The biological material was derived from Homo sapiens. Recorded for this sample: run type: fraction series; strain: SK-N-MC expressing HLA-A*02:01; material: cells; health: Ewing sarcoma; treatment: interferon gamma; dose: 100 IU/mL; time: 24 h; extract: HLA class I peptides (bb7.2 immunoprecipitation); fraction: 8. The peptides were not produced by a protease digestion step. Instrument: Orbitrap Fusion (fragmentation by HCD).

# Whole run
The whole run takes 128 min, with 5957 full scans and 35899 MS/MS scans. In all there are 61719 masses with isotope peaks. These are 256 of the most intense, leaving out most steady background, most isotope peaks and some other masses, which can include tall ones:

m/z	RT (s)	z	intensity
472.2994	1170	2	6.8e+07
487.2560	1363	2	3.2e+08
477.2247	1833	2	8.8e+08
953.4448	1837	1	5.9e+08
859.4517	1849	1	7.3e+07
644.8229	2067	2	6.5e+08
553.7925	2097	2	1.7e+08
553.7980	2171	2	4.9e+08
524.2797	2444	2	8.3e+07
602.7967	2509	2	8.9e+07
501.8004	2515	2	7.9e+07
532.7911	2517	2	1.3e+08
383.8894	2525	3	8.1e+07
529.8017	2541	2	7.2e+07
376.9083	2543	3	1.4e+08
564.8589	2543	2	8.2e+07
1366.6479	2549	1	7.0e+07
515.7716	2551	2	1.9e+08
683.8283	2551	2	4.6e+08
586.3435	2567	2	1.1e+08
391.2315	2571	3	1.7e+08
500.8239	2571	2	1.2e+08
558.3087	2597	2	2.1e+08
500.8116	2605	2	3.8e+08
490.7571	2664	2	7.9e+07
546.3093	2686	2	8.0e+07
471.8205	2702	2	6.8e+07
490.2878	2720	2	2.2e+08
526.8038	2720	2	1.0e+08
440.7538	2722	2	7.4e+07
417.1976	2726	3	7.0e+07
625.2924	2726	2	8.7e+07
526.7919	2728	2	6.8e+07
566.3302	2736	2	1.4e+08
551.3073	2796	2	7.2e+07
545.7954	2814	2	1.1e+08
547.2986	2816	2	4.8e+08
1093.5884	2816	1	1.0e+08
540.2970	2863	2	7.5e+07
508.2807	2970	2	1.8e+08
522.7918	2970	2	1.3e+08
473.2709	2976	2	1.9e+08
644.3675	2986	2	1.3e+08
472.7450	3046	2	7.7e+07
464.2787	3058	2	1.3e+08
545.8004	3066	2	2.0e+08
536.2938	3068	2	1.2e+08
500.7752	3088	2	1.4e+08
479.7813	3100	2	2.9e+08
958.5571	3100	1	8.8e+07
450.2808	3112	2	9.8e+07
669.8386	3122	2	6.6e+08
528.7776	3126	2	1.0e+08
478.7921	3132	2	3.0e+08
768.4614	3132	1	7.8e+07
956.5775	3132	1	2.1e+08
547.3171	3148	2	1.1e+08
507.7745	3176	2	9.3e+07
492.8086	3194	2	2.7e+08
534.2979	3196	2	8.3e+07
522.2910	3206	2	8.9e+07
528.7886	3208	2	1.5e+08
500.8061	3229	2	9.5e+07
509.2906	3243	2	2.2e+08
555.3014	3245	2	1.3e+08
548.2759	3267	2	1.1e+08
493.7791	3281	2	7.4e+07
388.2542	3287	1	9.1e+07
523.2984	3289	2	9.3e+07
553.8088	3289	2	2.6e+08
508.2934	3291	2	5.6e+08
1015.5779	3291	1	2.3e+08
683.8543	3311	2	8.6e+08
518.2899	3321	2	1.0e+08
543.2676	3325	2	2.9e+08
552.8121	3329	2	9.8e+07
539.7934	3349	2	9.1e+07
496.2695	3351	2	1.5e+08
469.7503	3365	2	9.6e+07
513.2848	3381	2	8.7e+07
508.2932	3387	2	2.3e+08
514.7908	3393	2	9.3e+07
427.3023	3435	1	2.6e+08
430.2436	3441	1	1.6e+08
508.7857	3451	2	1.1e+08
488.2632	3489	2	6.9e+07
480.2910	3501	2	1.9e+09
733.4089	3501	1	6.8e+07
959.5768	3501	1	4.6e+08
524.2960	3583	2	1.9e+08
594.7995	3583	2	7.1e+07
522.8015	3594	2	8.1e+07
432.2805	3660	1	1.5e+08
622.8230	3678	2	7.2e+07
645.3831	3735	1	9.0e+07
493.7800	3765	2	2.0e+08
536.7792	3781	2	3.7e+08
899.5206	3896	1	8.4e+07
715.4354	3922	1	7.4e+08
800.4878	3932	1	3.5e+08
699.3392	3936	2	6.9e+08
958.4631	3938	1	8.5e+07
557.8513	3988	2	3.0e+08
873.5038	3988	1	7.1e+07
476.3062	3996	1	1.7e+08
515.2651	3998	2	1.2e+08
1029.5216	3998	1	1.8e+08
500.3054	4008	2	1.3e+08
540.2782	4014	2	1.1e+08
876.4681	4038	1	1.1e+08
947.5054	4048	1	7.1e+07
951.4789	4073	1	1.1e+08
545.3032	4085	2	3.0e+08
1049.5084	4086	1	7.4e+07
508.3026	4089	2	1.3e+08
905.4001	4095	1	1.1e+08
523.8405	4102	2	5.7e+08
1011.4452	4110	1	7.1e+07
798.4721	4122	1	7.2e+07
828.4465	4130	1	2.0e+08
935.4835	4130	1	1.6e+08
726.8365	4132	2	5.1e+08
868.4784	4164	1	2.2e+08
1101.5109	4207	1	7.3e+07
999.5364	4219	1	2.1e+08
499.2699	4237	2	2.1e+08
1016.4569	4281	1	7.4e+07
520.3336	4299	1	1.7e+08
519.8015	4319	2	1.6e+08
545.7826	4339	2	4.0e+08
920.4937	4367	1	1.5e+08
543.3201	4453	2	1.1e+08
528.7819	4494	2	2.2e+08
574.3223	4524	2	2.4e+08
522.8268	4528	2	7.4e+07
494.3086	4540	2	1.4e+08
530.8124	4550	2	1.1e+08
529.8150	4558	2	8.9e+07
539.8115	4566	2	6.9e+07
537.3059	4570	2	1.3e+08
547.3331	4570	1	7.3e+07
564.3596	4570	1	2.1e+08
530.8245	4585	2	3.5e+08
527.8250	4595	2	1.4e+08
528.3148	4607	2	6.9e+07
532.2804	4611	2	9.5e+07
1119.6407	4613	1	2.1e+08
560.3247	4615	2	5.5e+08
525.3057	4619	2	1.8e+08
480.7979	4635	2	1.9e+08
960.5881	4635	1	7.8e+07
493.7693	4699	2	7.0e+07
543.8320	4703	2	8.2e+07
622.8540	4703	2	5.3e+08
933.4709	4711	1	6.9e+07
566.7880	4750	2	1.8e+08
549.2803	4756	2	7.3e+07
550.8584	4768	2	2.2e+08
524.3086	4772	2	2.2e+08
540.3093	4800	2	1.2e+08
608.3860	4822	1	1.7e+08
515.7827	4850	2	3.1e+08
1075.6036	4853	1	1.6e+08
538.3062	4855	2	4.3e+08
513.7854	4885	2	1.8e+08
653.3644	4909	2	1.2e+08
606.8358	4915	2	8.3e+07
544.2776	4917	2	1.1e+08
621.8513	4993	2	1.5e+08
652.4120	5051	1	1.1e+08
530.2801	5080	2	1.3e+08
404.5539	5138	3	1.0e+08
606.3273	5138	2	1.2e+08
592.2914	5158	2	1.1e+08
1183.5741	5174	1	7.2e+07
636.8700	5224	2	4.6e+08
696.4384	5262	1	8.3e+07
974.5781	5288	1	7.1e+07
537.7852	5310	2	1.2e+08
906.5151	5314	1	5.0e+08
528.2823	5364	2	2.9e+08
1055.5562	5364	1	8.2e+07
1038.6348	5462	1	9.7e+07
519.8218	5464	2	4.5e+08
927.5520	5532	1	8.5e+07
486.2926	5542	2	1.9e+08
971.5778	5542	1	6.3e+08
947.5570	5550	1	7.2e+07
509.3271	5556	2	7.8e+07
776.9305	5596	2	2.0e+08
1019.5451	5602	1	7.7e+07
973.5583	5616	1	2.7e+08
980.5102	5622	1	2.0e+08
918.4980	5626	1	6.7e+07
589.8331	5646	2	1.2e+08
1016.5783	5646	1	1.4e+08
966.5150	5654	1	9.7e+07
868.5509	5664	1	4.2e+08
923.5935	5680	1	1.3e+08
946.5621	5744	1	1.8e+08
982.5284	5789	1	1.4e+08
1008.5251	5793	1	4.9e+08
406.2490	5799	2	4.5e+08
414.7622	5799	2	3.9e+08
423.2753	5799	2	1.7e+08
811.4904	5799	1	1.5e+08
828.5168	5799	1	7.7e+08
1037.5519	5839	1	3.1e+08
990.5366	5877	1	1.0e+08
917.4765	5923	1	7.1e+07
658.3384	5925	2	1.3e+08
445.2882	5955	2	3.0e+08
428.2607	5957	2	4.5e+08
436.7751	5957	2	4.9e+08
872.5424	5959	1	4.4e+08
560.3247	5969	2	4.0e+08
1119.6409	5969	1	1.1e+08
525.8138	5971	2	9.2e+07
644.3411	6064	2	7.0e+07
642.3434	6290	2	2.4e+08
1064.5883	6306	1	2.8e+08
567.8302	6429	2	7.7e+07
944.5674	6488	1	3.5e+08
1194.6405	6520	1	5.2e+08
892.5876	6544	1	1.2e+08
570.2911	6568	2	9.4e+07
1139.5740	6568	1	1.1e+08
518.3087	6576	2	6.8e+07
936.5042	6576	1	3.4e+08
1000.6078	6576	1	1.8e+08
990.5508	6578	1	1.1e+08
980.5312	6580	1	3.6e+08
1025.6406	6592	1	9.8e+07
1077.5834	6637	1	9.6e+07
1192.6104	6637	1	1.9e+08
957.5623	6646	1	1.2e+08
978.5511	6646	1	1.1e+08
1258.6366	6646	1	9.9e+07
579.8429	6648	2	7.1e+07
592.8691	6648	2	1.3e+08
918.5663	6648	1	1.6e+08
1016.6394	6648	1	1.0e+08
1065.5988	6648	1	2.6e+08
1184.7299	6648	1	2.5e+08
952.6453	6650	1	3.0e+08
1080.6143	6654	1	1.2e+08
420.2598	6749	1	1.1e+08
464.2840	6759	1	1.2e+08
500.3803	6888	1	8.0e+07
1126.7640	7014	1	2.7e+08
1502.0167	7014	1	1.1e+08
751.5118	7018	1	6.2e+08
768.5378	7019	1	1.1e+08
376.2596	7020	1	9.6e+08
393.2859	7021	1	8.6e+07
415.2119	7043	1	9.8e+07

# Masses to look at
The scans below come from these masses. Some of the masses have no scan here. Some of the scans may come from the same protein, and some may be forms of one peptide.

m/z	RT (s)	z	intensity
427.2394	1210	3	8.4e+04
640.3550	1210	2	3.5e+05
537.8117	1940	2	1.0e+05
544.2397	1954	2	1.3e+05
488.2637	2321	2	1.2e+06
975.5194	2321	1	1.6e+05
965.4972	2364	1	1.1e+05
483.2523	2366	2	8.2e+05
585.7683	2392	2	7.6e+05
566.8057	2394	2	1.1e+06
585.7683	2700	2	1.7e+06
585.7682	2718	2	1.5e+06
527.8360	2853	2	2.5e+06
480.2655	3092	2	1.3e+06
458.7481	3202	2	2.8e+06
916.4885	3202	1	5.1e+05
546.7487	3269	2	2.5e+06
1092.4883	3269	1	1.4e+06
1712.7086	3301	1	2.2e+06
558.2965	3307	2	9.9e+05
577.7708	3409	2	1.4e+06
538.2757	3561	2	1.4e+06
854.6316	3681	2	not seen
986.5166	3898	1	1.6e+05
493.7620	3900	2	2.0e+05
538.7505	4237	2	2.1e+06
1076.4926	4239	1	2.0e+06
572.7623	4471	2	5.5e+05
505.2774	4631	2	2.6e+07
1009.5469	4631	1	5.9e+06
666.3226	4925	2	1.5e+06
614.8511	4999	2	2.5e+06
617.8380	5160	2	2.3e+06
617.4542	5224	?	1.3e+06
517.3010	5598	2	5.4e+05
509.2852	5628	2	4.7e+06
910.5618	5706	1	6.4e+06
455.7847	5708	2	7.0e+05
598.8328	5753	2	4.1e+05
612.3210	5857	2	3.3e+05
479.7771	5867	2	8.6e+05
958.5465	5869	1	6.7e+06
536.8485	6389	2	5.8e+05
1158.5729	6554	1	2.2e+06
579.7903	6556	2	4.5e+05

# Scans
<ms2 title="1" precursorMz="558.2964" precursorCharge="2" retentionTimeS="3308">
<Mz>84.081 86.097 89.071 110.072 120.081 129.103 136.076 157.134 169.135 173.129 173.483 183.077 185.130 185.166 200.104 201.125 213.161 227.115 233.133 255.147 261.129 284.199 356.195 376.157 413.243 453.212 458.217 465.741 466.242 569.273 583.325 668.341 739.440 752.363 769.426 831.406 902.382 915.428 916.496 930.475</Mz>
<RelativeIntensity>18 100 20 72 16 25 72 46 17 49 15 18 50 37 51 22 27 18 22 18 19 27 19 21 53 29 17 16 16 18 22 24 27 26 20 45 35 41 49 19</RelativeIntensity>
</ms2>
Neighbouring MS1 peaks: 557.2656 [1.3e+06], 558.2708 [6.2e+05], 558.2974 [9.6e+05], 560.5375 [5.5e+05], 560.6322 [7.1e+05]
Best match: AQFSVAGVHTV
How sure: fairly high
Not ruled out: none
Peak annotations:
mz,ion
110.07,immonium H
120.08,immonium F
183.08,b2-NH3
200.10,b2
201.13,y2-H2O
356.20,y3
583.33,y6
769.43,y8
916.50,y9

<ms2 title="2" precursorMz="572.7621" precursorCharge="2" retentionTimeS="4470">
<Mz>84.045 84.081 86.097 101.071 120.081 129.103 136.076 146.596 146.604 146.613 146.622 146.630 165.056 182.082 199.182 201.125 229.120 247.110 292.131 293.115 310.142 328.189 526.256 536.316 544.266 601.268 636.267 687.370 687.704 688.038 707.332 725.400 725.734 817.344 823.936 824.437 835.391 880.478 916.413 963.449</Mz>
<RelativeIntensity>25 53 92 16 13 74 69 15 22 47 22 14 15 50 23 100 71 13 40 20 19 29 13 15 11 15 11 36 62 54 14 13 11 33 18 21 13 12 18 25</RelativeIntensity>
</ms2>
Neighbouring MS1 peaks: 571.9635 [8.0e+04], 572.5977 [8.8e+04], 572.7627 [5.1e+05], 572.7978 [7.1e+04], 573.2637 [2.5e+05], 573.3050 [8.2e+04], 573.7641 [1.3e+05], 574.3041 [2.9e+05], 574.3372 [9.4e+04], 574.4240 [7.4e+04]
Best match: DLVSEYQQY
How sure: high
Not ruled out: none
Peak annotations:
mz,ion
84.05,immonium E-H2O
86.10,immonium L/I
101.07,immonium Q
136.08,immonium Y
182.08,y1
201.13,a2
229.12,b2
292.13,y2-H2O
293.12,y2-NH3
310.14,y2
328.19,b3
526.26,b5-H2O
544.27,b5
601.27,y4
707.33,b6
817.34,y6
835.39,b7
916.41,y7
963.45,b8

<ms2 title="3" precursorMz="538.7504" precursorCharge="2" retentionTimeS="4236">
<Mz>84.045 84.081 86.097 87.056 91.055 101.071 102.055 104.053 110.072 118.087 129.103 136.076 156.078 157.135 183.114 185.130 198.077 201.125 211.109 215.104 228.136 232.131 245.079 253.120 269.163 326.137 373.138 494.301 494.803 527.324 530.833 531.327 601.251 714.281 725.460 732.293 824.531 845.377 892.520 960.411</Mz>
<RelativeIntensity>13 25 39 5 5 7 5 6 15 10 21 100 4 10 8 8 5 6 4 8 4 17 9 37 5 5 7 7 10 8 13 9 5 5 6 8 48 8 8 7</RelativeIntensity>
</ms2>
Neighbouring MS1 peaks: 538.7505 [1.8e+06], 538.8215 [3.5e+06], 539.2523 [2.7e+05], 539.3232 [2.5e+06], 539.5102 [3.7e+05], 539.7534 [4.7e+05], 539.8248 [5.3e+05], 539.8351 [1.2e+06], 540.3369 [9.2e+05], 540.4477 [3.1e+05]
Best match: EVDEQMLNV
How sure: high
Not ruled out: none
Peak annotations:
mz,ion
84.05,immonium E-H2O
86.10,immonium L/I
87.06,immonium N
101.07,immonium Q
102.06,a1
104.05,immonium M
118.09,y1
201.13,a2
211.11,b2-H2O
215.10,y2-NH3
232.13,y2
326.14,b3-H2O
373.14,internal DEQ
601.25,b5
714.28,b6-H2O
732.29,b6
845.38,b7

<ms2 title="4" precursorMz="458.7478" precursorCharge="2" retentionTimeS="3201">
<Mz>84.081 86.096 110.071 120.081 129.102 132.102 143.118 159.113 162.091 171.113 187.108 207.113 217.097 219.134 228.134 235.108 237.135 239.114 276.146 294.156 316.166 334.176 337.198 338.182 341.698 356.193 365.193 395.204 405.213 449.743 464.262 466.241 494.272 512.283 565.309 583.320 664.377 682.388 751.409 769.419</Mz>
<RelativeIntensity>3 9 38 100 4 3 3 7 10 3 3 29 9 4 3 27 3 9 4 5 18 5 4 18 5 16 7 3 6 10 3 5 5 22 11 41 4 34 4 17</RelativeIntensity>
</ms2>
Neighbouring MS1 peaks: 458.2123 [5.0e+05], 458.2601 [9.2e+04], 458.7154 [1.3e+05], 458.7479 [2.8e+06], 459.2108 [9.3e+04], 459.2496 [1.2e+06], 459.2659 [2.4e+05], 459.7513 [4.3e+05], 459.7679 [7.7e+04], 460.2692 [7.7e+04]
Compared with scan 1, this peptide measures about 199.10 Da lighter. The peaks in common include that scan's y3, y6 and y8.
Best match: FSVAGVHTV
How sure: high
Not ruled out: none
Peak annotations:
mz,ion
110.07,immonium H
120.08,immonium F
143.12,internal VA-CO
159.11,internal SV-CO
171.11,internal VA
187.11,internal SV
207.11,a2
217.10,b2-H2O
219.13,y2
228.13,y4++
235.11,b2
237.14,internal VH
239.11,internal HT
294.16,internal GVH
316.17,b3-H2O
334.18,b3
338.18,y3-H2O
341.70,y7++
356.19,y3
365.19,internal AGVH
395.20,internal GVHT
405.21,b4
449.74,prec-H2O++
494.27,y5-H2O
512.28,y5
565.31,y6-H2O
583.32,y6
664.38,y7-H2O
682.39,y7
751.41,y8-H2O
769.42,y8

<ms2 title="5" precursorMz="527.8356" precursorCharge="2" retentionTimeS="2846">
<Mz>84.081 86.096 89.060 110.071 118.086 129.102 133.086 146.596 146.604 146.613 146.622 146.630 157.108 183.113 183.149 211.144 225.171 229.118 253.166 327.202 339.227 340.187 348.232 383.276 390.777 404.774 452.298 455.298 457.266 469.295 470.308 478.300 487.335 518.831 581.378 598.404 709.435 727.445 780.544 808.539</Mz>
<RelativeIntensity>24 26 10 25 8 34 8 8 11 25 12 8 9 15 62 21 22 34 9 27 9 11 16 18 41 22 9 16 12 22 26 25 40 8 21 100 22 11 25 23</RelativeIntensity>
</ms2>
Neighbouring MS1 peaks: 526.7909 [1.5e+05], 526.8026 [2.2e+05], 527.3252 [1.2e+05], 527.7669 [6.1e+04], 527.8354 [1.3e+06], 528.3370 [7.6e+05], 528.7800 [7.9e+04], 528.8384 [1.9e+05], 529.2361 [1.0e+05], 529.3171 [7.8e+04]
Best match: RILSKPIEV
How sure: high
Not ruled out: none
Peak annotations:
mz,ion
84.08,immonium K-NH3
86.10,immonium L/I
118.09,y1
183.15,internal PI-CO
211.14,internal PI
229.12,y2-H2O
253.17,b2-NH3
339.23,b6-H2O++
340.19,internal PIE
348.23,b6++
383.28,b3
404.77,b7++
452.30,b4-H2O
457.27,y4
469.30,b8++
470.31,b4
518.83,prec-H2O++
581.38,b5-NH3
598.40,b5
780.54,a7
808.54,b7

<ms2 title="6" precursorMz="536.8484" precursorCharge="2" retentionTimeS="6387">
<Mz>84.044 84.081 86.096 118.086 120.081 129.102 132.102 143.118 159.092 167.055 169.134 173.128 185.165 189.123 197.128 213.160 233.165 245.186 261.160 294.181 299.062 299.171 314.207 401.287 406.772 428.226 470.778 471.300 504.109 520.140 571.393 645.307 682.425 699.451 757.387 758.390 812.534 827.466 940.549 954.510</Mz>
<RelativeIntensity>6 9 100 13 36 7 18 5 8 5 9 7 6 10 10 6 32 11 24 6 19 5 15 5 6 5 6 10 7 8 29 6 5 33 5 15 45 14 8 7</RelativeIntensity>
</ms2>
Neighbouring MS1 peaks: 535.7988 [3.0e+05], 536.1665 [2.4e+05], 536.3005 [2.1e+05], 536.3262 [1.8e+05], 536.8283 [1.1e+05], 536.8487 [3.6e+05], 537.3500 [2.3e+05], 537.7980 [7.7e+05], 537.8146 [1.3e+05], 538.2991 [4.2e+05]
Best match: FLLQGLLRL
How sure: low
Not ruled out: FLLQGILRL [low]
Mass alone cannot separate the I and L versions.
Peak annotations (top candidate):
mz,ion
84.04,immonium Q-NH3
86.10,immonium L/I
120.08,immonium F
132.10,y1
233.17,a2
261.16,b2
299.17,internal LQG
401.29,y3
406.77,y7++
471.30,b8++
571.39,y5
682.43,y6-NH3
699.45,y6
812.53,y7

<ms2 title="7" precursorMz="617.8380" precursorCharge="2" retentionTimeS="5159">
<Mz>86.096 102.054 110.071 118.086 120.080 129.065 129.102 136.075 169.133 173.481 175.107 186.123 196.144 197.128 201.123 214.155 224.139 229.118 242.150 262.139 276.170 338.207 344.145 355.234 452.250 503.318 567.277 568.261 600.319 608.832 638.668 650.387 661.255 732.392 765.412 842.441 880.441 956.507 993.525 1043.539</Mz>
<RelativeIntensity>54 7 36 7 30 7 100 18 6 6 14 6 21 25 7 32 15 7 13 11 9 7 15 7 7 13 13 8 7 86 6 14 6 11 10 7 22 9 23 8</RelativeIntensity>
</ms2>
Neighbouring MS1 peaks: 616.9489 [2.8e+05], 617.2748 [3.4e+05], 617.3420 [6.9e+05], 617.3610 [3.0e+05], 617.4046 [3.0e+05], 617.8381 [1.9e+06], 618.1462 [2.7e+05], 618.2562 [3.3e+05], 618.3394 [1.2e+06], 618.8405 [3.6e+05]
Best match: QLLDDFKISGV
How sure: high
Not ruled out: none
Peak annotations:
mz,ion
86.10,immonium L/I
118.09,y1
120.08,immonium F
175.11,y2
201.12,internal IS
214.16,a2
224.14,b2-H2O
229.12,internal LD
242.15,b2
262.14,y3
276.17,internal FK
338.21,b3-NH3
344.15,internal LDD
355.23,b3
452.25,b4-H2O
503.32,y5
567.28,b5-H2O
568.26,b5-NH3
608.83,prec-H2O++
650.39,y6
765.41,y7
842.44,b7-H2O
880.44,y8
956.51,b8-NH3
993.53,y9
1043.54,b9-NH3

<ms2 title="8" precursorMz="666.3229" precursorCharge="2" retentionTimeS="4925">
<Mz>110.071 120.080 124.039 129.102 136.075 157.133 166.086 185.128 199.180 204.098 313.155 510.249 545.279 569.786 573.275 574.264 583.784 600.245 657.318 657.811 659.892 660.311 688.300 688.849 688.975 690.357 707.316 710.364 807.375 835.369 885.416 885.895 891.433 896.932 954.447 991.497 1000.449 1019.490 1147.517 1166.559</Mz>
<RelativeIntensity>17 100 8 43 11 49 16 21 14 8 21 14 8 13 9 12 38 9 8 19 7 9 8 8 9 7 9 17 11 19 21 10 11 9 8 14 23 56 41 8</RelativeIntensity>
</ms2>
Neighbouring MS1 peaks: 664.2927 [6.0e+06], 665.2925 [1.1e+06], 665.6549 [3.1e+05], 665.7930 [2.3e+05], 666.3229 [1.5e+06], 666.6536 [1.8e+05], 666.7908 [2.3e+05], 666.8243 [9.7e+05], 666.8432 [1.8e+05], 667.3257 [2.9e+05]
Best match: ALFDSRSNQFF
How sure: high
Not ruled out: none
Peak annotations:
mz,ion
120.08,immonium F
157.13,a2
166.09,y1
185.13,b2
313.16,y2
510.25,b9++
574.26,y9++
583.78,b10++
657.32,prec-H2O++
657.81,prec-NH3++
690.36,b6
885.42,y7
891.43,b8
991.50,a9
1000.45,y8
1019.49,b9
1147.52,y9
1166.56,b10

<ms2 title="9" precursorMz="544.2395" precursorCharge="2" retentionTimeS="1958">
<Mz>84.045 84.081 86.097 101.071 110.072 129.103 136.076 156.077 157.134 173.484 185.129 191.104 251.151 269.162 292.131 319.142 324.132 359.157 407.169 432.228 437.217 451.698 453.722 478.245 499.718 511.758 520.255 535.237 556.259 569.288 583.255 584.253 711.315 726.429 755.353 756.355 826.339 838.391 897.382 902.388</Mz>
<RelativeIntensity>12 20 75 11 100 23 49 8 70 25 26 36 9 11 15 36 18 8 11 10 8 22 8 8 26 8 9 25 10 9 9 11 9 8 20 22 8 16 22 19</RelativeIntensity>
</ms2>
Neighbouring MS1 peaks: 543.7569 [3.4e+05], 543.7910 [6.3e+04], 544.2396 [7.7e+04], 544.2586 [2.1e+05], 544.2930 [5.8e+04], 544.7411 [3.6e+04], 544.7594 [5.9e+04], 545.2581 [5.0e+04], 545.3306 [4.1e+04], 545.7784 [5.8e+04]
Best match: YQQYQDATA
How sure: high
Not ruled out: none
Peak annotations:
mz,ion
84.05,immonium Q-NH3
101.07,immonium Q
136.08,immonium Y
191.10,y2
292.13,b2
359.16,y4-H2O
535.24,prec-H2O++
583.26,b4
711.32,b5
826.34,b6
897.38,b7
Apparently also in the isolation window: ALM[+15.9949]GEHIHY/2 at m/z 543.76, with b2 185.13, y2 319.14, y3 432.23, y4 569.29, y6 755.35, y7 902.39

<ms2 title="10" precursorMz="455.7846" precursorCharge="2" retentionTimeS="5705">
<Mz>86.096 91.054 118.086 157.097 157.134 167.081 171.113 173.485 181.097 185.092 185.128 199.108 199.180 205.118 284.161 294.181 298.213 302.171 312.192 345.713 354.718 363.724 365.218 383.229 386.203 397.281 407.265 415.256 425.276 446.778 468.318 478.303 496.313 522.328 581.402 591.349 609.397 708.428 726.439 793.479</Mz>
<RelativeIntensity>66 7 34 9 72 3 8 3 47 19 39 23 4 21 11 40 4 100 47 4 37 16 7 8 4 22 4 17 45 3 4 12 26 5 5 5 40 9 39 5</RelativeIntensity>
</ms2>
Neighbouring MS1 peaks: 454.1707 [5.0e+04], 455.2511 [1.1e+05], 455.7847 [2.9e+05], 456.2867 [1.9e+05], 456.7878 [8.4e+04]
Best match: ALPTLIPSV
How sure: high
Not ruled out: none
Peak annotations:
mz,ion
86.10,immonium L/I
118.09,y1
157.10,internal PS-CO
157.13,a2
167.08,internal PS-H2O
171.11,internal PT-CO
181.10,internal PT-H2O
185.09,internal PS
185.13,b2
199.11,internal PT
205.12,y2
284.16,y3-H2O
294.18,internal LPT-H2O
302.17,y3
312.19,internal LPT
365.22,b4-H2O
383.23,b4
415.26,y4
425.28,internal LPTL
446.78,prec-H2O++
468.32,a5
478.30,b5-H2O
496.31,b5
522.33,internal PTLIP
581.40,a6
609.40,b6
708.43,y7-H2O
726.44,y7
793.48,b8

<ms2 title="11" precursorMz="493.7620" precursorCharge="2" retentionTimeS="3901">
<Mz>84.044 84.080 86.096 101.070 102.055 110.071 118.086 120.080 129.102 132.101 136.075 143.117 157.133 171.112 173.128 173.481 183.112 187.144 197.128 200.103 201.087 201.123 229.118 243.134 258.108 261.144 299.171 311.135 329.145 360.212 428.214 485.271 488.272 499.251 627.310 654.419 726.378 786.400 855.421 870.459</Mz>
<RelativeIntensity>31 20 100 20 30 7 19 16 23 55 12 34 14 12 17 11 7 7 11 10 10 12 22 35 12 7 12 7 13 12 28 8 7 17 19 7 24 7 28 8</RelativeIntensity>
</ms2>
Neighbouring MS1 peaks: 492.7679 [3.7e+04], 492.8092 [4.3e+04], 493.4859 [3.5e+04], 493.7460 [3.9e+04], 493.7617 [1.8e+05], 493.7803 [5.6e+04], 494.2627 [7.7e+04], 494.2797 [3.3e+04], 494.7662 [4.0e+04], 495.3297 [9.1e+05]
Best match: GIQEAQVEL
How sure: high
Not ruled out: none
Peak annotations:
mz,ion
84.04,immonium E-H2O
86.10,immonium L/I
101.07,immonium Q
102.06,immonium E
132.10,y1
143.12,a2
171.11,b2
200.10,internal AQ
201.09,internal EA
201.12,internal VE-CO
229.12,internal VE
243.13,y2-H2O
258.11,internal QE
261.14,y2
299.17,b3
311.14,internal QEA-H2O
329.15,internal QEA
360.21,y3
428.21,b4
488.27,y4
499.25,b5
627.31,b6
726.38,b7
855.42,b8

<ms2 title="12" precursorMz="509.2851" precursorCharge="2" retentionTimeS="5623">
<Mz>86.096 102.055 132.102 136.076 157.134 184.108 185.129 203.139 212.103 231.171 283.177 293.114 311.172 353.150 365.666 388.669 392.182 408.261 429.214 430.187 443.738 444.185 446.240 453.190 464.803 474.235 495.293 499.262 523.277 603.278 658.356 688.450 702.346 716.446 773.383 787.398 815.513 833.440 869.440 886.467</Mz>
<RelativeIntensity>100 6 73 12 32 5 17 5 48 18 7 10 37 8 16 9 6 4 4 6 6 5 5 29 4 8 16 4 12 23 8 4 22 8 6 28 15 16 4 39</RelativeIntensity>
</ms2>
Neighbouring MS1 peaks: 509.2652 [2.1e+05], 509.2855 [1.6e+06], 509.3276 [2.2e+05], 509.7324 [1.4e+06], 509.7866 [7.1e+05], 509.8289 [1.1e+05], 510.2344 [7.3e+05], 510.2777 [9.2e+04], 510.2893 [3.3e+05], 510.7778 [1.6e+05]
Best match: ALPNVYEVI
How sure: high
Not ruled out: none
Peak annotations:
mz,ion
86.10,immonium L/I
102.06,immonium E
132.10,y1
136.08,immonium Y
157.13,a2
184.11,internal PN-CO
185.13,b2
212.10,internal PN
231.17,y2
293.11,internal YE
311.17,internal PNV
392.18,internal VYE
474.24,internal PNVY
495.29,b5
523.28,y4
603.28,internal PNVYE
658.36,b6
702.35,internal PNVYEV
787.40,b7
833.44,y7
869.44,b8-NH3
886.47,b8

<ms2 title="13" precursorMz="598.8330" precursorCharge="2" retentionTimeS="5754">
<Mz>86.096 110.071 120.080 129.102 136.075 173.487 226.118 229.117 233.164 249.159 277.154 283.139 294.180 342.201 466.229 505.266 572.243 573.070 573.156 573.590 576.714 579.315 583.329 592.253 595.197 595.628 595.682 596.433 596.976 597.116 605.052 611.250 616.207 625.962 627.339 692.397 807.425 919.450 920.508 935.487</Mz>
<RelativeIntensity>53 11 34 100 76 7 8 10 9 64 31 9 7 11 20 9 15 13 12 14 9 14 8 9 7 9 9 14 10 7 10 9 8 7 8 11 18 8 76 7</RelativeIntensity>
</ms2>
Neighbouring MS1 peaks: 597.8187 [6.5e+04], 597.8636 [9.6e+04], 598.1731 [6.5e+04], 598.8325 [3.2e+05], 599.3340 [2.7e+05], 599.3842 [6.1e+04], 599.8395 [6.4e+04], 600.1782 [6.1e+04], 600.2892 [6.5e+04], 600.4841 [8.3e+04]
Best match: YILDIIGDKF
How sure: high
Not ruled out: none
Peak annotations:
mz,ion
86.10,immonium L/I
120.08,immonium F
136.08,immonium Y
229.12,internal LD
249.16,a2
277.15,b2
294.18,y2
342.20,internal ILD
466.23,y4
505.27,b4
579.32,y5
692.40,y6
807.43,y7
920.51,y8

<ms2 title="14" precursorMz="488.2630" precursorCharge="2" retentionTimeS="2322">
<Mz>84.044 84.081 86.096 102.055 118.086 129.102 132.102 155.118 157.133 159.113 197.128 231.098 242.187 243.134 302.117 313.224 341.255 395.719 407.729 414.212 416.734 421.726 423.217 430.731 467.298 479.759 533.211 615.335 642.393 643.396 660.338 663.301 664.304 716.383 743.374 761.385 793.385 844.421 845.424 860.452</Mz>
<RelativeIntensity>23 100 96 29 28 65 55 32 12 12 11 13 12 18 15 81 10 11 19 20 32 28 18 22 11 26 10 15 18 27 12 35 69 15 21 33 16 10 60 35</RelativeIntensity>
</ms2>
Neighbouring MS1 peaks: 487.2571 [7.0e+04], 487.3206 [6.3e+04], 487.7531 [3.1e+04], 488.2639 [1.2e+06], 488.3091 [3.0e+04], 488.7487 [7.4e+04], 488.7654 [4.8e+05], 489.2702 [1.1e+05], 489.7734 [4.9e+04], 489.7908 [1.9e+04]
Best match: KLAPGM[+15.9949]TEI
How sure: high
Not ruled out: none
Peak annotations:
mz,ion
84.04,immonium E-H2O
84.08,immonium K-NH3
86.10,immonium L/I
102.06,immonium E
132.10,y1
197.13,b4-NH3++
242.19,b2
243.13,y2-H2O
302.12,internal PGM[+15.9949]
313.22,b3
467.30,b5
663.30,y6
844.42,b8

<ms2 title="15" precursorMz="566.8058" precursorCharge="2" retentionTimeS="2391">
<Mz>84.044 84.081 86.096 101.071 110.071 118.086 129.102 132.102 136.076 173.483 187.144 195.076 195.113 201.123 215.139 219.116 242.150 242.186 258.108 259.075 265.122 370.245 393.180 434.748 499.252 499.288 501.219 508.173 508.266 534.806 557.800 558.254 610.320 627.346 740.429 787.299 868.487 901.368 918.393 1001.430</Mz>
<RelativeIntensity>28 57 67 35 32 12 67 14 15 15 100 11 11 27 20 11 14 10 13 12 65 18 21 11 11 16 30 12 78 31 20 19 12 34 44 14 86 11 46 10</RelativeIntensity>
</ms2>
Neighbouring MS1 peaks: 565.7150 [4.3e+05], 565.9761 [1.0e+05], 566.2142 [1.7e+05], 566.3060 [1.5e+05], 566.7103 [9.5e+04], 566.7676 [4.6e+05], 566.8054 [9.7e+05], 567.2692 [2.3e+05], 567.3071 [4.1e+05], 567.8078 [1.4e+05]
Best match: KIQEQLQM[+15.9949]V
How sure: high
Not ruled out: none
Peak annotations:
mz,ion
84.04,immonium E-H2O
84.08,immonium K-NH3
86.10,immonium L/I
101.07,immonium Q
118.09,y1
201.12,y2-CH4SO
242.15,internal IQ
242.19,b2
258.11,internal QE
265.12,y2
370.25,b3
393.18,y3
434.75,b7++
499.25,internal IQEQ
499.29,b4
508.27,b8++
534.81,prec-CH4SO++
557.80,prec-H2O++
610.32,b5-NH3
627.35,b5
740.43,b6
868.49,b7

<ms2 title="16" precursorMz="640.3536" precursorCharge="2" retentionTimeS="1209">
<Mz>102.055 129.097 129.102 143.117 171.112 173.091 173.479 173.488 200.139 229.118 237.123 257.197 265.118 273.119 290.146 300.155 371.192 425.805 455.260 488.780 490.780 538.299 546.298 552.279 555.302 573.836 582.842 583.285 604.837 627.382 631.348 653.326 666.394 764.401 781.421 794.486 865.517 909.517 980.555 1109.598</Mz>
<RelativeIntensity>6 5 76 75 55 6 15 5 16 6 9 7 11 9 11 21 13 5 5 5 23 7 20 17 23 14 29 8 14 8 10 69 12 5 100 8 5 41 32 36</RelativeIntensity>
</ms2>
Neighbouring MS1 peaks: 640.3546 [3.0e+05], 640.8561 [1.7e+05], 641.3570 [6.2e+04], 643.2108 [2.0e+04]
Best match: AVEAKKTYVRD
How sure: high
Not ruled out: none
Peak annotations:
mz,ion
102.06,immonium E
143.12,a2
171.11,b2
200.14,internal AK
229.12,internal VE
237.12,internal TY-CO
257.20,internal KK
265.12,internal TY
273.12,y2-NH3
290.15,y2
300.16,b3
371.19,b4
455.26,y7++
490.78,y8++
546.30,y9-H2O++
552.28,y4
555.30,y9++
573.84,b10++
604.84,y10++
627.38,b6
631.35,prec-H2O++
653.33,y5
764.40,y6-NH3
781.42,y6
909.52,y7
980.56,y8
1109.60,y9

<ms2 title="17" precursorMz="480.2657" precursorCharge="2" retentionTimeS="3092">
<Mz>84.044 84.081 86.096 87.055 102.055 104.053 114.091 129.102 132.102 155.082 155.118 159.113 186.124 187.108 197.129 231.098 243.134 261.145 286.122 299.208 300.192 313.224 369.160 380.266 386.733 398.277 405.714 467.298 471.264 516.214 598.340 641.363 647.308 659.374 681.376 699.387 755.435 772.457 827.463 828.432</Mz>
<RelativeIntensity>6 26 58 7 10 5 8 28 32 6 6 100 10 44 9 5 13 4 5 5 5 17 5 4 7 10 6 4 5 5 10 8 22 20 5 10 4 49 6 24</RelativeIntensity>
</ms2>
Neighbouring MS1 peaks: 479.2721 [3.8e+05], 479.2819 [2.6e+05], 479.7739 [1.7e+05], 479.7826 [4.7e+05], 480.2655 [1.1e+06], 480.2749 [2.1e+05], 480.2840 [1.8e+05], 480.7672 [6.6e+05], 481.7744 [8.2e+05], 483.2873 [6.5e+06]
Against scan 14, the neutral mass is about 15.99 Da lighter. Shared peaks include scan 14's b3, b5 and y1. Moved by the same mass: that scan's b8 to 828.43, y6 to 647.31.
Best match: KLAPGMTEI
How sure: high
Not ruled out: none
Peak annotations:
mz,ion
84.04,immonium E-H2O
84.08,immonium K-NH3
86.10,immonium L/I
102.06,immonium E
104.05,immonium M
114.09,y1-H2O
132.10,y1
197.13,b4-NH3++
243.13,y2-H2O
261.15,y2
286.12,internal PGM
313.22,b3
405.71,b8-H2O++
467.30,b5
471.26,prec-H2O++
516.21,internal PGMTE
598.34,b6
647.31,y6
681.38,b7-H2O
699.39,b7
828.43,b8

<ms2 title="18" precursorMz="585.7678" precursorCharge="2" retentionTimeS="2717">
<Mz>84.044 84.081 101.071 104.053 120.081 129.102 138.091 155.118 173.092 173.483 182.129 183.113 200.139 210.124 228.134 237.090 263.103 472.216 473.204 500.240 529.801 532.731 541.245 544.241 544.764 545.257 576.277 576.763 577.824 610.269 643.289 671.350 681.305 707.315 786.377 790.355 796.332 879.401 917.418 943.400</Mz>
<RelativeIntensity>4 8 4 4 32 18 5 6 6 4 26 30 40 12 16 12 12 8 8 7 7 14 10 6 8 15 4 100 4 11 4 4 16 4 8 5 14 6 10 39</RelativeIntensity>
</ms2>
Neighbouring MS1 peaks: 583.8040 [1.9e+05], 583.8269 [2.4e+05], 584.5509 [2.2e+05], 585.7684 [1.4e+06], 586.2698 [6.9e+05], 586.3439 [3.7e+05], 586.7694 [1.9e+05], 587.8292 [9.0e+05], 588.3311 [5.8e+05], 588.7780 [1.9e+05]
Best match: QVFDAKNMM[+15.9949]A
How sure: high
Not ruled out: none
Peak annotations:
mz,ion
84.04,immonium Q-NH3
84.08,immonium K-NH3
101.07,a1
104.05,immonium M
120.08,immonium F
173.09,y2-CH4SO
200.14,a2
210.12,b2-H2O
228.13,b2
237.09,y2
263.10,internal FD
472.22,b4-H2O
473.20,b4-NH3
532.73,b9-NH3++
541.25,b9++
544.24,b5-NH3
576.76,prec-H2O++
610.27,y5
671.35,b6-H2O
681.31,y6
786.38,b7-NH3
796.33,y7
879.40,y8-CH4SO
917.42,b8-NH3
943.40,y8

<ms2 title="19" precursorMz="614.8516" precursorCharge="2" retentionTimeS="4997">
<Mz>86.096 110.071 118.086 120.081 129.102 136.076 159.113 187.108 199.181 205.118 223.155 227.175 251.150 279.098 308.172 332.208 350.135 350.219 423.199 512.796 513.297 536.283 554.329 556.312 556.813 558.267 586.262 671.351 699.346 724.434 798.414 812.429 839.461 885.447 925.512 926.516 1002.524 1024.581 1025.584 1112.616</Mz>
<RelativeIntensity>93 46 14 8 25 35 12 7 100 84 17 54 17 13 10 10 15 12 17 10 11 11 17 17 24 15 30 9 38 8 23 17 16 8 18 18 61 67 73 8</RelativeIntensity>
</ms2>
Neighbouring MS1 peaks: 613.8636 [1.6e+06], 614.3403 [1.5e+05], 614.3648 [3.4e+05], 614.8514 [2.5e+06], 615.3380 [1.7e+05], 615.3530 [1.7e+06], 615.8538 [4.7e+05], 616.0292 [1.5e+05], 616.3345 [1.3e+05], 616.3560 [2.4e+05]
Best match: LLYDAVHIVSV
How sure: high
Not ruled out: none
Peak annotations:
mz,ion
86.10,immonium L/I
110.07,immonium H
118.09,y1
136.08,immonium Y
187.11,y2-H2O
199.18,a2
205.12,y2
223.16,internal HI-CO
227.18,b2
251.15,internal HI
279.10,internal YD
308.17,internal AVH
350.14,internal YDA
350.22,internal VHI
423.20,internal DAVH
512.80,b9++
513.30,b9++ isotope
554.33,y5
556.31,b10++
724.43,y7
812.43,b7
839.46,y8
925.51,b8
926.52,b8 isotope
1002.52,y9
1024.58,b9
1025.58,b9 isotope

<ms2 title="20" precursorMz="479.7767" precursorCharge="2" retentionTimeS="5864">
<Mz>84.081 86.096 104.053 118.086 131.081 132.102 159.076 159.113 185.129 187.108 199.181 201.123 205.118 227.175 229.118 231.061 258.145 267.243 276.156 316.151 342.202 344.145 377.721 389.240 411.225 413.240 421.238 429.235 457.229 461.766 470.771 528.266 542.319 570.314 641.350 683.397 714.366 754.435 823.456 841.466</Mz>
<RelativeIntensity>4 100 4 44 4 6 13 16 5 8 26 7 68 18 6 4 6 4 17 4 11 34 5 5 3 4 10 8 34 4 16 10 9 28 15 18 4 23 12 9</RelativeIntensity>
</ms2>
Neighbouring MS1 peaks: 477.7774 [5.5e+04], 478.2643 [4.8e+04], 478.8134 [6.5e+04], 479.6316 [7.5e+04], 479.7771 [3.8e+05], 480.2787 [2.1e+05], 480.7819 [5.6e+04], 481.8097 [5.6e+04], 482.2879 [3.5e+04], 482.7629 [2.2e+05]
Best match: ILDDIIASV
How sure: high
Not ruled out: none
Peak annotations:
mz,ion
86.10,immonium L/I
118.09,y1
131.08,internal AS-CO
159.08,internal AS
185.13,internal IA
187.11,y2-H2O
199.18,a2
201.12,internal LD-CO
205.12,y2
227.18,b2
229.12,internal LD
231.06,internal DD
258.15,y3-H2O
276.16,y3
342.20,b3
344.15,internal LDD
389.24,y4
413.24,internal DIIA
429.24,a4
457.23,b4
470.77,prec-H2O++
542.32,a5
570.31,b5
683.40,b6
714.37,y7-H2O
754.44,b7
823.46,b8-H2O
841.47,b8

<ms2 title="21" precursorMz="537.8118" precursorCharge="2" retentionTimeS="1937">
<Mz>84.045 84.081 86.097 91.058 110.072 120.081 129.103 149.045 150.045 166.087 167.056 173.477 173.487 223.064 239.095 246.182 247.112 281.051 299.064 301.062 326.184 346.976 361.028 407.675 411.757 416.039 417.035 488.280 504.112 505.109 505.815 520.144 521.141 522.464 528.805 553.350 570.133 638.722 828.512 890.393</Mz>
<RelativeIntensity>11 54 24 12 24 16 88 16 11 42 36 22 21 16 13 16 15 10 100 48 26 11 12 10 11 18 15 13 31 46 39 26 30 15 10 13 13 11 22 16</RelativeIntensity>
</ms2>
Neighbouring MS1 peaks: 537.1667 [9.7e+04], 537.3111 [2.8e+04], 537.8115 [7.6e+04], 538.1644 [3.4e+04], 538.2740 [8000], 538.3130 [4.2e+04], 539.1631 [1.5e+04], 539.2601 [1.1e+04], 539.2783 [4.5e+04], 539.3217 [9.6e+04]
Best match: VM[+15.9949]FKKVHGL
How sure: fairly high
Not ruled out: none
Peak annotations:
mz,ion
84.08,immonium K-NH3
86.10,immonium L/I
110.07,immonium H
120.08,immonium F
247.11,b2
326.18,y3
488.28,y8++
505.82,prec-CH4SO++
528.81,prec-H2O++
553.35,y5
828.51,y7

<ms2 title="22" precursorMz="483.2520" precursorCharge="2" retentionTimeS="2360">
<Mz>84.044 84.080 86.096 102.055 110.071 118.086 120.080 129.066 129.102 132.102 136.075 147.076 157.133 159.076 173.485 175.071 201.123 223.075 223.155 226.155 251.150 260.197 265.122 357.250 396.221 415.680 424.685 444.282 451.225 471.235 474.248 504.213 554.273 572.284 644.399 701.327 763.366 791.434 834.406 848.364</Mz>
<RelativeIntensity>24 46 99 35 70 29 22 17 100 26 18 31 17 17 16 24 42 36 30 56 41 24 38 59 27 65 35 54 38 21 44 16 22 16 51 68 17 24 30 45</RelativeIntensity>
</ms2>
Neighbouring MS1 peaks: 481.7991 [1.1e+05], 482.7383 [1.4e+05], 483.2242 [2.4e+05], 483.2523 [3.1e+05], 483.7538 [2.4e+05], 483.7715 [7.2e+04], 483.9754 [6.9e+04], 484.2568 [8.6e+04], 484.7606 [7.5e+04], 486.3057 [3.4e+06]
Best match: SSM[+15.9949]SLSPKL
How sure: high
Not ruled out: none
Peak annotations:
mz,ion
84.08,immonium K-NH3
86.10,immonium L/I
132.10,y1
147.08,a2
175.07,b2
260.20,y2
357.25,y3
396.22,y7++
444.28,y4
474.25,prec-H2O++
504.21,b5-H2O
644.40,y6
791.43,y7
834.41,b8

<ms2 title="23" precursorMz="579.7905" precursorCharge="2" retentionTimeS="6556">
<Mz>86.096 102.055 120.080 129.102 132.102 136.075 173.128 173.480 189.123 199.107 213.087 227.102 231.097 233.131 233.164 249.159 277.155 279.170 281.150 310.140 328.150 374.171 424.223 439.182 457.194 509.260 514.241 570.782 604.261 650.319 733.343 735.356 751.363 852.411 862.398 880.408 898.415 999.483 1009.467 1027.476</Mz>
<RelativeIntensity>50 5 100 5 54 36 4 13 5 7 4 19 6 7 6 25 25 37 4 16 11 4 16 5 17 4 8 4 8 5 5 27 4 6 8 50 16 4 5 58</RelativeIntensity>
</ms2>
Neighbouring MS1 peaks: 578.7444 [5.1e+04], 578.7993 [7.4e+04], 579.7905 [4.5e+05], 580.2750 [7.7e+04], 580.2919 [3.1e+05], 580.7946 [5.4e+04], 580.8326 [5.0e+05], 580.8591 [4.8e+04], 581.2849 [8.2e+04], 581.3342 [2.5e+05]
Best match: YLFPETEFI
How sure: high
Not ruled out: none
Peak annotations:
mz,ion
86.10,immonium L/I
102.06,immonium E
120.08,immonium F
132.10,y1
136.08,immonium Y
199.11,internal PE-CO
213.09,internal ET-H2O
227.10,internal PE
231.10,internal ET
249.16,a2
277.16,b2
279.17,y2
310.14,internal PET-H2O
328.15,internal PET
374.17,internal FPE
424.22,b3
457.19,internal PETE
509.26,y4
570.78,prec-H2O++
604.26,internal PETEF
650.32,b5
735.36,y6
751.36,b6
852.41,a7
862.40,b7-H2O
880.41,b7
999.48,a8
1009.47,b8-H2O
1027.48,b8

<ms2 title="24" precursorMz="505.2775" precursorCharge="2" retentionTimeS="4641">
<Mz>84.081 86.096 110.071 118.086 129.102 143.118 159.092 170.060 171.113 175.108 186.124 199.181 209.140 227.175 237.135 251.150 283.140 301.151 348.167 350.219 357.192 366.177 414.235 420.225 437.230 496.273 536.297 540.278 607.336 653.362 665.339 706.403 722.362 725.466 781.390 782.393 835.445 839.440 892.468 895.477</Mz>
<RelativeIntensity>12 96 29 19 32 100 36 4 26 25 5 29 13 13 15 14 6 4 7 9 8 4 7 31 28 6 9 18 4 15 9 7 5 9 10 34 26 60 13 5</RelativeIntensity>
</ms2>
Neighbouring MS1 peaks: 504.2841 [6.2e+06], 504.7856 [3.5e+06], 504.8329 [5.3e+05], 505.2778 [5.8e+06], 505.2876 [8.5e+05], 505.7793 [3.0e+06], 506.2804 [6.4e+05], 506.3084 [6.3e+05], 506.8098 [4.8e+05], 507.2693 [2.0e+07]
Best match: GIWLHVEGV
How sure: high
Not ruled out: none
Peak annotations:
mz,ion
86.10,immonium L/I
110.07,immonium H
118.09,y1
143.12,a2
159.09,immonium W
171.11,b2
175.11,y2
209.14,internal HV-CO
237.14,internal HV
251.15,internal LH
348.17,internal HVE-H2O
350.22,internal LHV
357.19,b3
366.18,internal HVE
420.23,y7++
437.23,internal WLH
496.27,prec-H2O++
536.30,internal WLHV
540.28,y5
607.34,b5
653.36,y6
706.40,b6
835.45,b7
839.44,y7
892.47,b8

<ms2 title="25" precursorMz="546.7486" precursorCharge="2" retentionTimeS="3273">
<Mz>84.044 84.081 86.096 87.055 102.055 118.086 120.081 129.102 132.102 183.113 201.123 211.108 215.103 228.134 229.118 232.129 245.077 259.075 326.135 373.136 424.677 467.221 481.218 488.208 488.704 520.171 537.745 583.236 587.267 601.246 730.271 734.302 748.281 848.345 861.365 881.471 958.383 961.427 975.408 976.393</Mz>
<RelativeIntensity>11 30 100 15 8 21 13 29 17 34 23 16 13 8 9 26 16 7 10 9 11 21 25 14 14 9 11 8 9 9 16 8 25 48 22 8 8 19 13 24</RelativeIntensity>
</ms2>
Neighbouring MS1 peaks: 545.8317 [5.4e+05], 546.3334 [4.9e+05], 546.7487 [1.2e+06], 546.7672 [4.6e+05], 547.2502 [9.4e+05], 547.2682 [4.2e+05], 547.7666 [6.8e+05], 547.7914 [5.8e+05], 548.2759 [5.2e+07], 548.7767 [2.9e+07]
Compared with scan 3, this peptide measures about 16.00 Da heavier. The peaks in common include scan 3's b5, y1 and y2. Shifted by that mass: that scan's b6 to 748.28, b7 to 861.37.
Best match: EVDEQM[+15.9949]LNV
How sure: high
Not ruled out: none
Peak annotations:
mz,ion
84.04,immonium E-H2O
86.10,immonium L/I
87.06,immonium N
102.06,a1
118.09,y1
201.12,a2
211.11,b2-H2O
215.10,y2-NH3
228.13,internal LN
229.12,b2
232.13,y2
245.08,internal DE
326.14,b3-H2O
373.14,internal DEQ
520.17,internal DEQM[+15.9949]
537.75,prec-H2O++
583.24,b5-H2O
601.25,b5
730.27,b6-H2O
748.28,b6
861.37,b7
958.38,b8-NH3
975.41,b8

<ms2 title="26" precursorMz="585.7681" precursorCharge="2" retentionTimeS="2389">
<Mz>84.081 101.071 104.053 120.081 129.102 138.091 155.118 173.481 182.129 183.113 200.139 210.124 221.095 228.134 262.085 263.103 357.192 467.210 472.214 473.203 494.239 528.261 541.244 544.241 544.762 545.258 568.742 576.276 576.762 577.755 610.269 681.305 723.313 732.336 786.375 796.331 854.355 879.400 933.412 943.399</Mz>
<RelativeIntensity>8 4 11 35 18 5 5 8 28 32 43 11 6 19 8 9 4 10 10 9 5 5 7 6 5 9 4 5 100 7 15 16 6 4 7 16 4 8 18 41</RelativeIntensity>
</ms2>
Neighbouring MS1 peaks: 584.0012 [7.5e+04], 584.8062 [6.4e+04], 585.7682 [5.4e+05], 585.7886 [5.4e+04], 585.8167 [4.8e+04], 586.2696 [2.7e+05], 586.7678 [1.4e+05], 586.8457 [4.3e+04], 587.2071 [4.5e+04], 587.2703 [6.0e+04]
Same precursor as scan 18, but 5 min earlier. A modification may sit on another residue here, which would move the fragments between the two sites. Recurring here: that scan's b2, b9++, y5, y6, y7 and y8.
Best match: QVFDAKNM[+15.9949]MA
How sure: high
Not ruled out: none
Peak annotations:
mz,ion
84.08,immonium K-NH3
101.07,a1
104.05,immonium M
120.08,immonium F
200.14,a2
210.12,b2-H2O
221.10,y2
228.13,b2
262.09,internal NM[+15.9949]
263.10,internal FD
357.19,b3-H2O
467.21,b8-NH3++
472.21,b4-H2O
473.20,b4-NH3
541.24,b9++
544.24,b5-NH3
576.76,prec-H2O++
610.27,y5
681.31,y6
732.34,y7-CH4SO
786.38,b7-NH3
796.33,y7
879.40,y8-CH4SO
933.41,b8-NH3
943.40,y8

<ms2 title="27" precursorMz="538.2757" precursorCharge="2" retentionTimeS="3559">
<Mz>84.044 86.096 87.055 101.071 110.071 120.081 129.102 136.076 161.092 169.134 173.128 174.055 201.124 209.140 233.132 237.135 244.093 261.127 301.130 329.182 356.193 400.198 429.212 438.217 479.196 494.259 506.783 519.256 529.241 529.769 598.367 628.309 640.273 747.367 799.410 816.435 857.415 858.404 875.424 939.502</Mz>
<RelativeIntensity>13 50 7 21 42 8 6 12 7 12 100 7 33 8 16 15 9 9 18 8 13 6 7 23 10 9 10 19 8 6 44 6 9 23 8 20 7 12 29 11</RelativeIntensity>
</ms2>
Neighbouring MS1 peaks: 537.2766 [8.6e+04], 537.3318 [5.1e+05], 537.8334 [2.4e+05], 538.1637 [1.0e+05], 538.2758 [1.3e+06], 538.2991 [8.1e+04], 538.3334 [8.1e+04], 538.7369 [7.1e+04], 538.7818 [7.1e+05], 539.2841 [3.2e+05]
Best match: SLQDIYHVT
How sure: high
Not ruled out: none
Peak annotations:
mz,ion
84.04,immonium Q-NH3
86.10,immonium L/I
101.07,immonium Q
110.07,immonium H
136.08,immonium Y
173.13,a2
201.12,b2
209.14,internal HV-CO
237.14,internal HV
244.09,internal QD
301.13,internal YH
329.18,b3
356.19,y3
400.20,internal YHV
429.21,b7++
438.22,y7++
519.26,y4
529.24,internal DIYH
747.37,y6
857.42,b7
858.40,y7-NH3
875.42,y7

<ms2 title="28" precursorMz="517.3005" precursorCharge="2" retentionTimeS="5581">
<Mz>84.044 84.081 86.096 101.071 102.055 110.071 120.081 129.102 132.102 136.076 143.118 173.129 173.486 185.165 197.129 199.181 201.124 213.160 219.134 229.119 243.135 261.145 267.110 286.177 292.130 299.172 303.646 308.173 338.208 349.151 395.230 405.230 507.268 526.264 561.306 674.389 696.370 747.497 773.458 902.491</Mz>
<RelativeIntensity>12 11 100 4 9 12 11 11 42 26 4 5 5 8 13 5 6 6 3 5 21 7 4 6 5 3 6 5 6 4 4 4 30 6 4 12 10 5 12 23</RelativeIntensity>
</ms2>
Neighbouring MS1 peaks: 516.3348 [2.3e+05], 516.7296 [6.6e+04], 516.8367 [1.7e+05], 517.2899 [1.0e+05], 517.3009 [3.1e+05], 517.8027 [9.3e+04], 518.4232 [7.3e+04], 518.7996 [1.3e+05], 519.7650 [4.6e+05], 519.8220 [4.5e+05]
Best match: VLYQGLVEI
How sure: high
Not ruled out: none
Peak annotations:
mz,ion
84.04,immonium E-H2O
86.10,immonium L/I
101.07,immonium Q
102.06,immonium E
132.10,y1
136.08,immonium Y
185.17,a2
201.12,internal VE-CO
213.16,b2
229.12,internal VE
243.14,y2-H2O
261.15,y2
292.13,internal YQ
299.17,internal QGL
349.15,internal YQG
561.31,b5
674.39,b6
773.46,b7

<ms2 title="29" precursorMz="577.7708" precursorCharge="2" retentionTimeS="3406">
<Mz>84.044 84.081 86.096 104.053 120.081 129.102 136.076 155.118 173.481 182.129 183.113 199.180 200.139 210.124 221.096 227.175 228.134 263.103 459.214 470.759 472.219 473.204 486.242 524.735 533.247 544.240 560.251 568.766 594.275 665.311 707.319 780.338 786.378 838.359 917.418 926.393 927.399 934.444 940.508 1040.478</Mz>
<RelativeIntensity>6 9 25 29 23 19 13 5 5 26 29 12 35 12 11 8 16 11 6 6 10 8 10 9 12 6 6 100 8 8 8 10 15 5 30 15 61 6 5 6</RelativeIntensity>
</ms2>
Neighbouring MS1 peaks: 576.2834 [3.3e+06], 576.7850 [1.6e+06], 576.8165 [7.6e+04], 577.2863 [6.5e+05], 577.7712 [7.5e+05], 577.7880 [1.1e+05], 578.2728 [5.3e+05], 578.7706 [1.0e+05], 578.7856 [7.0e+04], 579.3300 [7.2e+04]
Against scan 18, the neutral mass is about 15.99 Da lighter. Recurring here: that scan's b2. Shifted by that mass, divided by the ion's charge: scan 18's b9++ to 533.25, y2 to 221.10, y5 to 594.28, y6 to 665.31, y7 to 780.34.
Best match: QVFDAKNMMA
How sure: high
Not ruled out: none
Peak annotations:
mz,ion
84.04,immonium Q-NH3
84.08,immonium K-NH3
104.05,immonium M
120.08,immonium F
200.14,a2
210.12,b2-H2O
221.10,y2
228.13,b2
263.10,internal FD
459.21,b8-NH3++
472.22,b4-H2O
473.20,b4-NH3
524.74,b9-NH3++
533.25,b9++
544.24,b5-NH3
568.77,prec-H2O++
594.28,y5
665.31,y6
780.34,y7
786.38,b7-NH3
917.42,b8-NH3
927.40,y8
934.44,b8

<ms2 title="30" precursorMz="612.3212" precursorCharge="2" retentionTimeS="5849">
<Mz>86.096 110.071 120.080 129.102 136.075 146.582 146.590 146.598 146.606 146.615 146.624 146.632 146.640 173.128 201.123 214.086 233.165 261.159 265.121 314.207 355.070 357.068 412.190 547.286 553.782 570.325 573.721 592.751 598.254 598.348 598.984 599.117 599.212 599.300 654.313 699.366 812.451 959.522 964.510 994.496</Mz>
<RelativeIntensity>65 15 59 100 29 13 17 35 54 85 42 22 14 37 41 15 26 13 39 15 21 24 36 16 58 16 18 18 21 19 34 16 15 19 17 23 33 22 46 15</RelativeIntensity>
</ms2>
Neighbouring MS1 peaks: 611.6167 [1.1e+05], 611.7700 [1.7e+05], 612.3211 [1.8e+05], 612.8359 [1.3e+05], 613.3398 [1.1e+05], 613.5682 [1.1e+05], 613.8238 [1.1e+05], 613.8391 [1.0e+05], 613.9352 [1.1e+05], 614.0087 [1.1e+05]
Best match: SLIQQEIFM[+15.9949]V
How sure: high
Not ruled out: none
Peak annotations:
mz,ion
86.10,immonium L/I
120.08,immonium F
173.13,a2
201.12,b2
265.12,y2
314.21,b3
412.19,y3
570.33,b5
654.31,y5
699.37,b6
812.45,b7
959.52,b8

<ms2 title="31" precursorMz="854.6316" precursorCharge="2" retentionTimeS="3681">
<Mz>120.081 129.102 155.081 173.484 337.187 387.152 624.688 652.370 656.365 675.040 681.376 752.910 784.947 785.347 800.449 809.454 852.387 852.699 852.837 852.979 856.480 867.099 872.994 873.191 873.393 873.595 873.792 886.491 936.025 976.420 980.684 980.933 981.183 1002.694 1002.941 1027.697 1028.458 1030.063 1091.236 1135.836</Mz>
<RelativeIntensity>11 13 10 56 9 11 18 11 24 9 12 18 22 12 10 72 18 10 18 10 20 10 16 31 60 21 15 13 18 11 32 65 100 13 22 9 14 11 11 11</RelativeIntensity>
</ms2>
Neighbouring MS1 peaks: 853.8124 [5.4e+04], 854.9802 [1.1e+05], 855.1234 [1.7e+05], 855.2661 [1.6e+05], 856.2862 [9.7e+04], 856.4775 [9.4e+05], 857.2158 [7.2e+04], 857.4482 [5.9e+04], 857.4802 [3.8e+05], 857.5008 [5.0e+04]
Best match: unidentified

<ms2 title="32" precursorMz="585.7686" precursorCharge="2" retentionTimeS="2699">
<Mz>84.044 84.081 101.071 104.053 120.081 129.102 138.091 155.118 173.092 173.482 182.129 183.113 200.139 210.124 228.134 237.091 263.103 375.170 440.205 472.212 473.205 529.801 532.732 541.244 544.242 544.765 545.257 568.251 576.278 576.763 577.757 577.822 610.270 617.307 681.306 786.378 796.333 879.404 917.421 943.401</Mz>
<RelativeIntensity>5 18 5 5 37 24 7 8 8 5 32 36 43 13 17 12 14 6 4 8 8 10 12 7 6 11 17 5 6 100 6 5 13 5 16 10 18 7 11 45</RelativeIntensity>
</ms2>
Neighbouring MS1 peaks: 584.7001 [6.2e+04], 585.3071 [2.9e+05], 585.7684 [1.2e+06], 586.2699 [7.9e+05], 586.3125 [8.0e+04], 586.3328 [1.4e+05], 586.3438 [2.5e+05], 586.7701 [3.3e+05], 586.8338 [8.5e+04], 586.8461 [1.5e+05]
Same precursor as scan 26, but 5 min later. A modification may sit on another residue here, which would move the fragments between the two sites. The peaks in common include that scan's b2, b9++, y5, y6, y7 and y8.
Best match: QVFDAKNMM[+15.9949]A
How sure: high
Not ruled out: none
Peak annotations:
mz,ion
84.04,immonium Q-NH3
84.08,immonium K-NH3
101.07,a1
104.05,immonium M
120.08,immonium F
173.09,y2-CH4SO
200.14,a2
210.12,b2-H2O
228.13,b2
237.09,y2
263.10,internal FD
473.21,b4-NH3
532.73,b9-NH3++
541.24,b9++
544.24,b5-NH3
576.76,prec-H2O++
610.27,y5
617.31,y6-CH4SO
681.31,y6
786.38,b7-NH3
796.33,y7
879.40,y8-CH4SO
917.42,b8-NH3
943.40,y8

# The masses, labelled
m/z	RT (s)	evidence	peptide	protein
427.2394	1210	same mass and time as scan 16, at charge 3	AVEAKKTYVRD	TUFM
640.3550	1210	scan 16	AVEAKKTYVRD	TUFM
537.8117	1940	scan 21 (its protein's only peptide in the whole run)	VM[+15.9949]FKKVHGL	SCAMP1 (rests on one peptide)
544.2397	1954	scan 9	YQQYQDATA	TUBB (or a close relative)
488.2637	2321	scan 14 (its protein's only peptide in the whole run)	KLAPGM[+15.9949]TEI	SOCS5 (rests on one peptide)
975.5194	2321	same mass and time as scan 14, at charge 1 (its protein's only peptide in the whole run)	KLAPGM[+15.9949]TEI	SOCS5 (rests on one peptide)
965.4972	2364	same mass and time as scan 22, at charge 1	SSM[+15.9949]SLSPKL	TBX3
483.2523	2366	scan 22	SSM[+15.9949]SLSPKL	TBX3
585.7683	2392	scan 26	QVFDAKNM[+15.9949]MA	TUBB
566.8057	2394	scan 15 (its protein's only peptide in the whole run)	KIQEQLQM[+15.9949]V	CLOCK (rests on one peptide)
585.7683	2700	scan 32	QVFDAKNMM[+15.9949]A	TUBB
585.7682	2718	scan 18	QVFDAKNMM[+15.9949]A	TUBB
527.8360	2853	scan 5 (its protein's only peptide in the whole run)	RILSKPIEV	DDX46 (rests on one peptide)
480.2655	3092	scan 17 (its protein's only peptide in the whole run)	KLAPGMTEI	SOCS5 (rests on one peptide)
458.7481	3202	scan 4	FSVAGVHTV	TNS1
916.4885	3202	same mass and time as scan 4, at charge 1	FSVAGVHTV	TNS1
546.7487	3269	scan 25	EVDEQM[+15.9949]LNV	TUBB (or a close relative)
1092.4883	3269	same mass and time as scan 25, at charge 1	EVDEQM[+15.9949]LNV	TUBB (or a close relative)
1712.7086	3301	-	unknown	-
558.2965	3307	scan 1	AQFSVAGVHTV	TNS1
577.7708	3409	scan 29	QVFDAKNMMA	TUBB
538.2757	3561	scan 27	SLQDIYHVT	MAP4K5 (or a close relative)
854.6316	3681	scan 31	unknown	-
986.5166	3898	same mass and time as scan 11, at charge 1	GIQEAQVEL	PDXDC1
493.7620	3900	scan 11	GIQEAQVEL	PDXDC1
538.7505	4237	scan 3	EVDEQMLNV	TUBB (or a close relative)
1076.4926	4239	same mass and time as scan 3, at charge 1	EVDEQMLNV	TUBB (or a close relative)
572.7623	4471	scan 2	DLVSEYQQY	TUBB (or a close relative)
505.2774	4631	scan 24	GIWLHVEGV	PDXDC1 (or a close relative)
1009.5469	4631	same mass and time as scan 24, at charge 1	GIWLHVEGV	PDXDC1 (or a close relative)
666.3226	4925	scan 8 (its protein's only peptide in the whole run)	ALFDSRSNQFF	CELSR2 (rests on one peptide)
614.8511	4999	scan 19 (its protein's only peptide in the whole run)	LLYDAVHIVSV	GRIK3 (rests on one peptide)
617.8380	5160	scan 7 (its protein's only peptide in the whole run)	QLLDDFKISGV	SRPK1 (rests on one peptide)
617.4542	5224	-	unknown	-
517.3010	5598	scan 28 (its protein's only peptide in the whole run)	VLYQGLVEI	RFX1 (rests on one peptide)
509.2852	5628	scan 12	ALPNVYEVI	MCM5
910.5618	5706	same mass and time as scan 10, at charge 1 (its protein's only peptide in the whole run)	ALPTLIPSV	HIVEP1 (rests on one peptide)
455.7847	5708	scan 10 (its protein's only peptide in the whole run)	ALPTLIPSV	HIVEP1 (rests on one peptide)
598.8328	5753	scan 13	YILDIIGDKF	JMJD1C
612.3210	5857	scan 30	SLIQQEIFM[+15.9949]V	MAP4K5
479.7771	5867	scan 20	ILDDIIASV	JMJD1C
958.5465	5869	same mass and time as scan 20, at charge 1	ILDDIIASV	JMJD1C
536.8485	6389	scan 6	FLLQGLLRL (I or L uncertain)	TUFM (or a close relative)
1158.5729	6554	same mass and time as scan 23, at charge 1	YLFPETEFI	TBX3
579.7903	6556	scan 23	YLFPETEFI	TBX3

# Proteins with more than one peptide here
- Scans 1 and 4: 2 peptides of Tensin-1 (TNS1, Q9HBL0). These scans cover residues 1268-1278 of its 1839 residues.
- Scans 2, 3, 9, 18, 25, 26, 29 and 32: 4 peptides of Tubulin beta chain (TUBB, P07437). These scans cover residues 292-301, 325-333 and 417-430 of its 444 residues. 3 of the peptides could also come from a close relative.
- Scans 6 and 16: 2 peptides of Elongation factor Tu, mitochondrial (TUFM, P49411). These scans cover residues 25-33 and 47-57 of its 455 residues. 1 of the peptides could also come from a close relative.
- Scans 11 and 24: 2 peptides of Pyridoxal-dependent decarboxylase domain-containing protein 1 (PDXDC1, Q6P996). These scans cover residues 264-272 and 616-624 of its 788 residues. 1 of the peptides could also come from a close relative.
- Scans 13 and 20: 2 peptides of Probable JmjC domain-containing histone demethylation protein 2C (JMJD1C, Q15652). These scans cover residues 1804-1813 and 2108-2116 of its 2540 residues.
- Scans 22 and 23: 2 peptides of T-box transcription factor TBX3 (TBX3, O15119). These scans cover residues 271-279 and 702-710 of its 743 residues.
- Scans 27 and 30: 2 peptides of Mitogen-activated protein kinase kinase kinase kinase 5 (MAP4K5, Q9Y4K4). These scans cover residues 60-69 and 101-109 of its 846 residues. 1 of the peptides could also come from a close relative.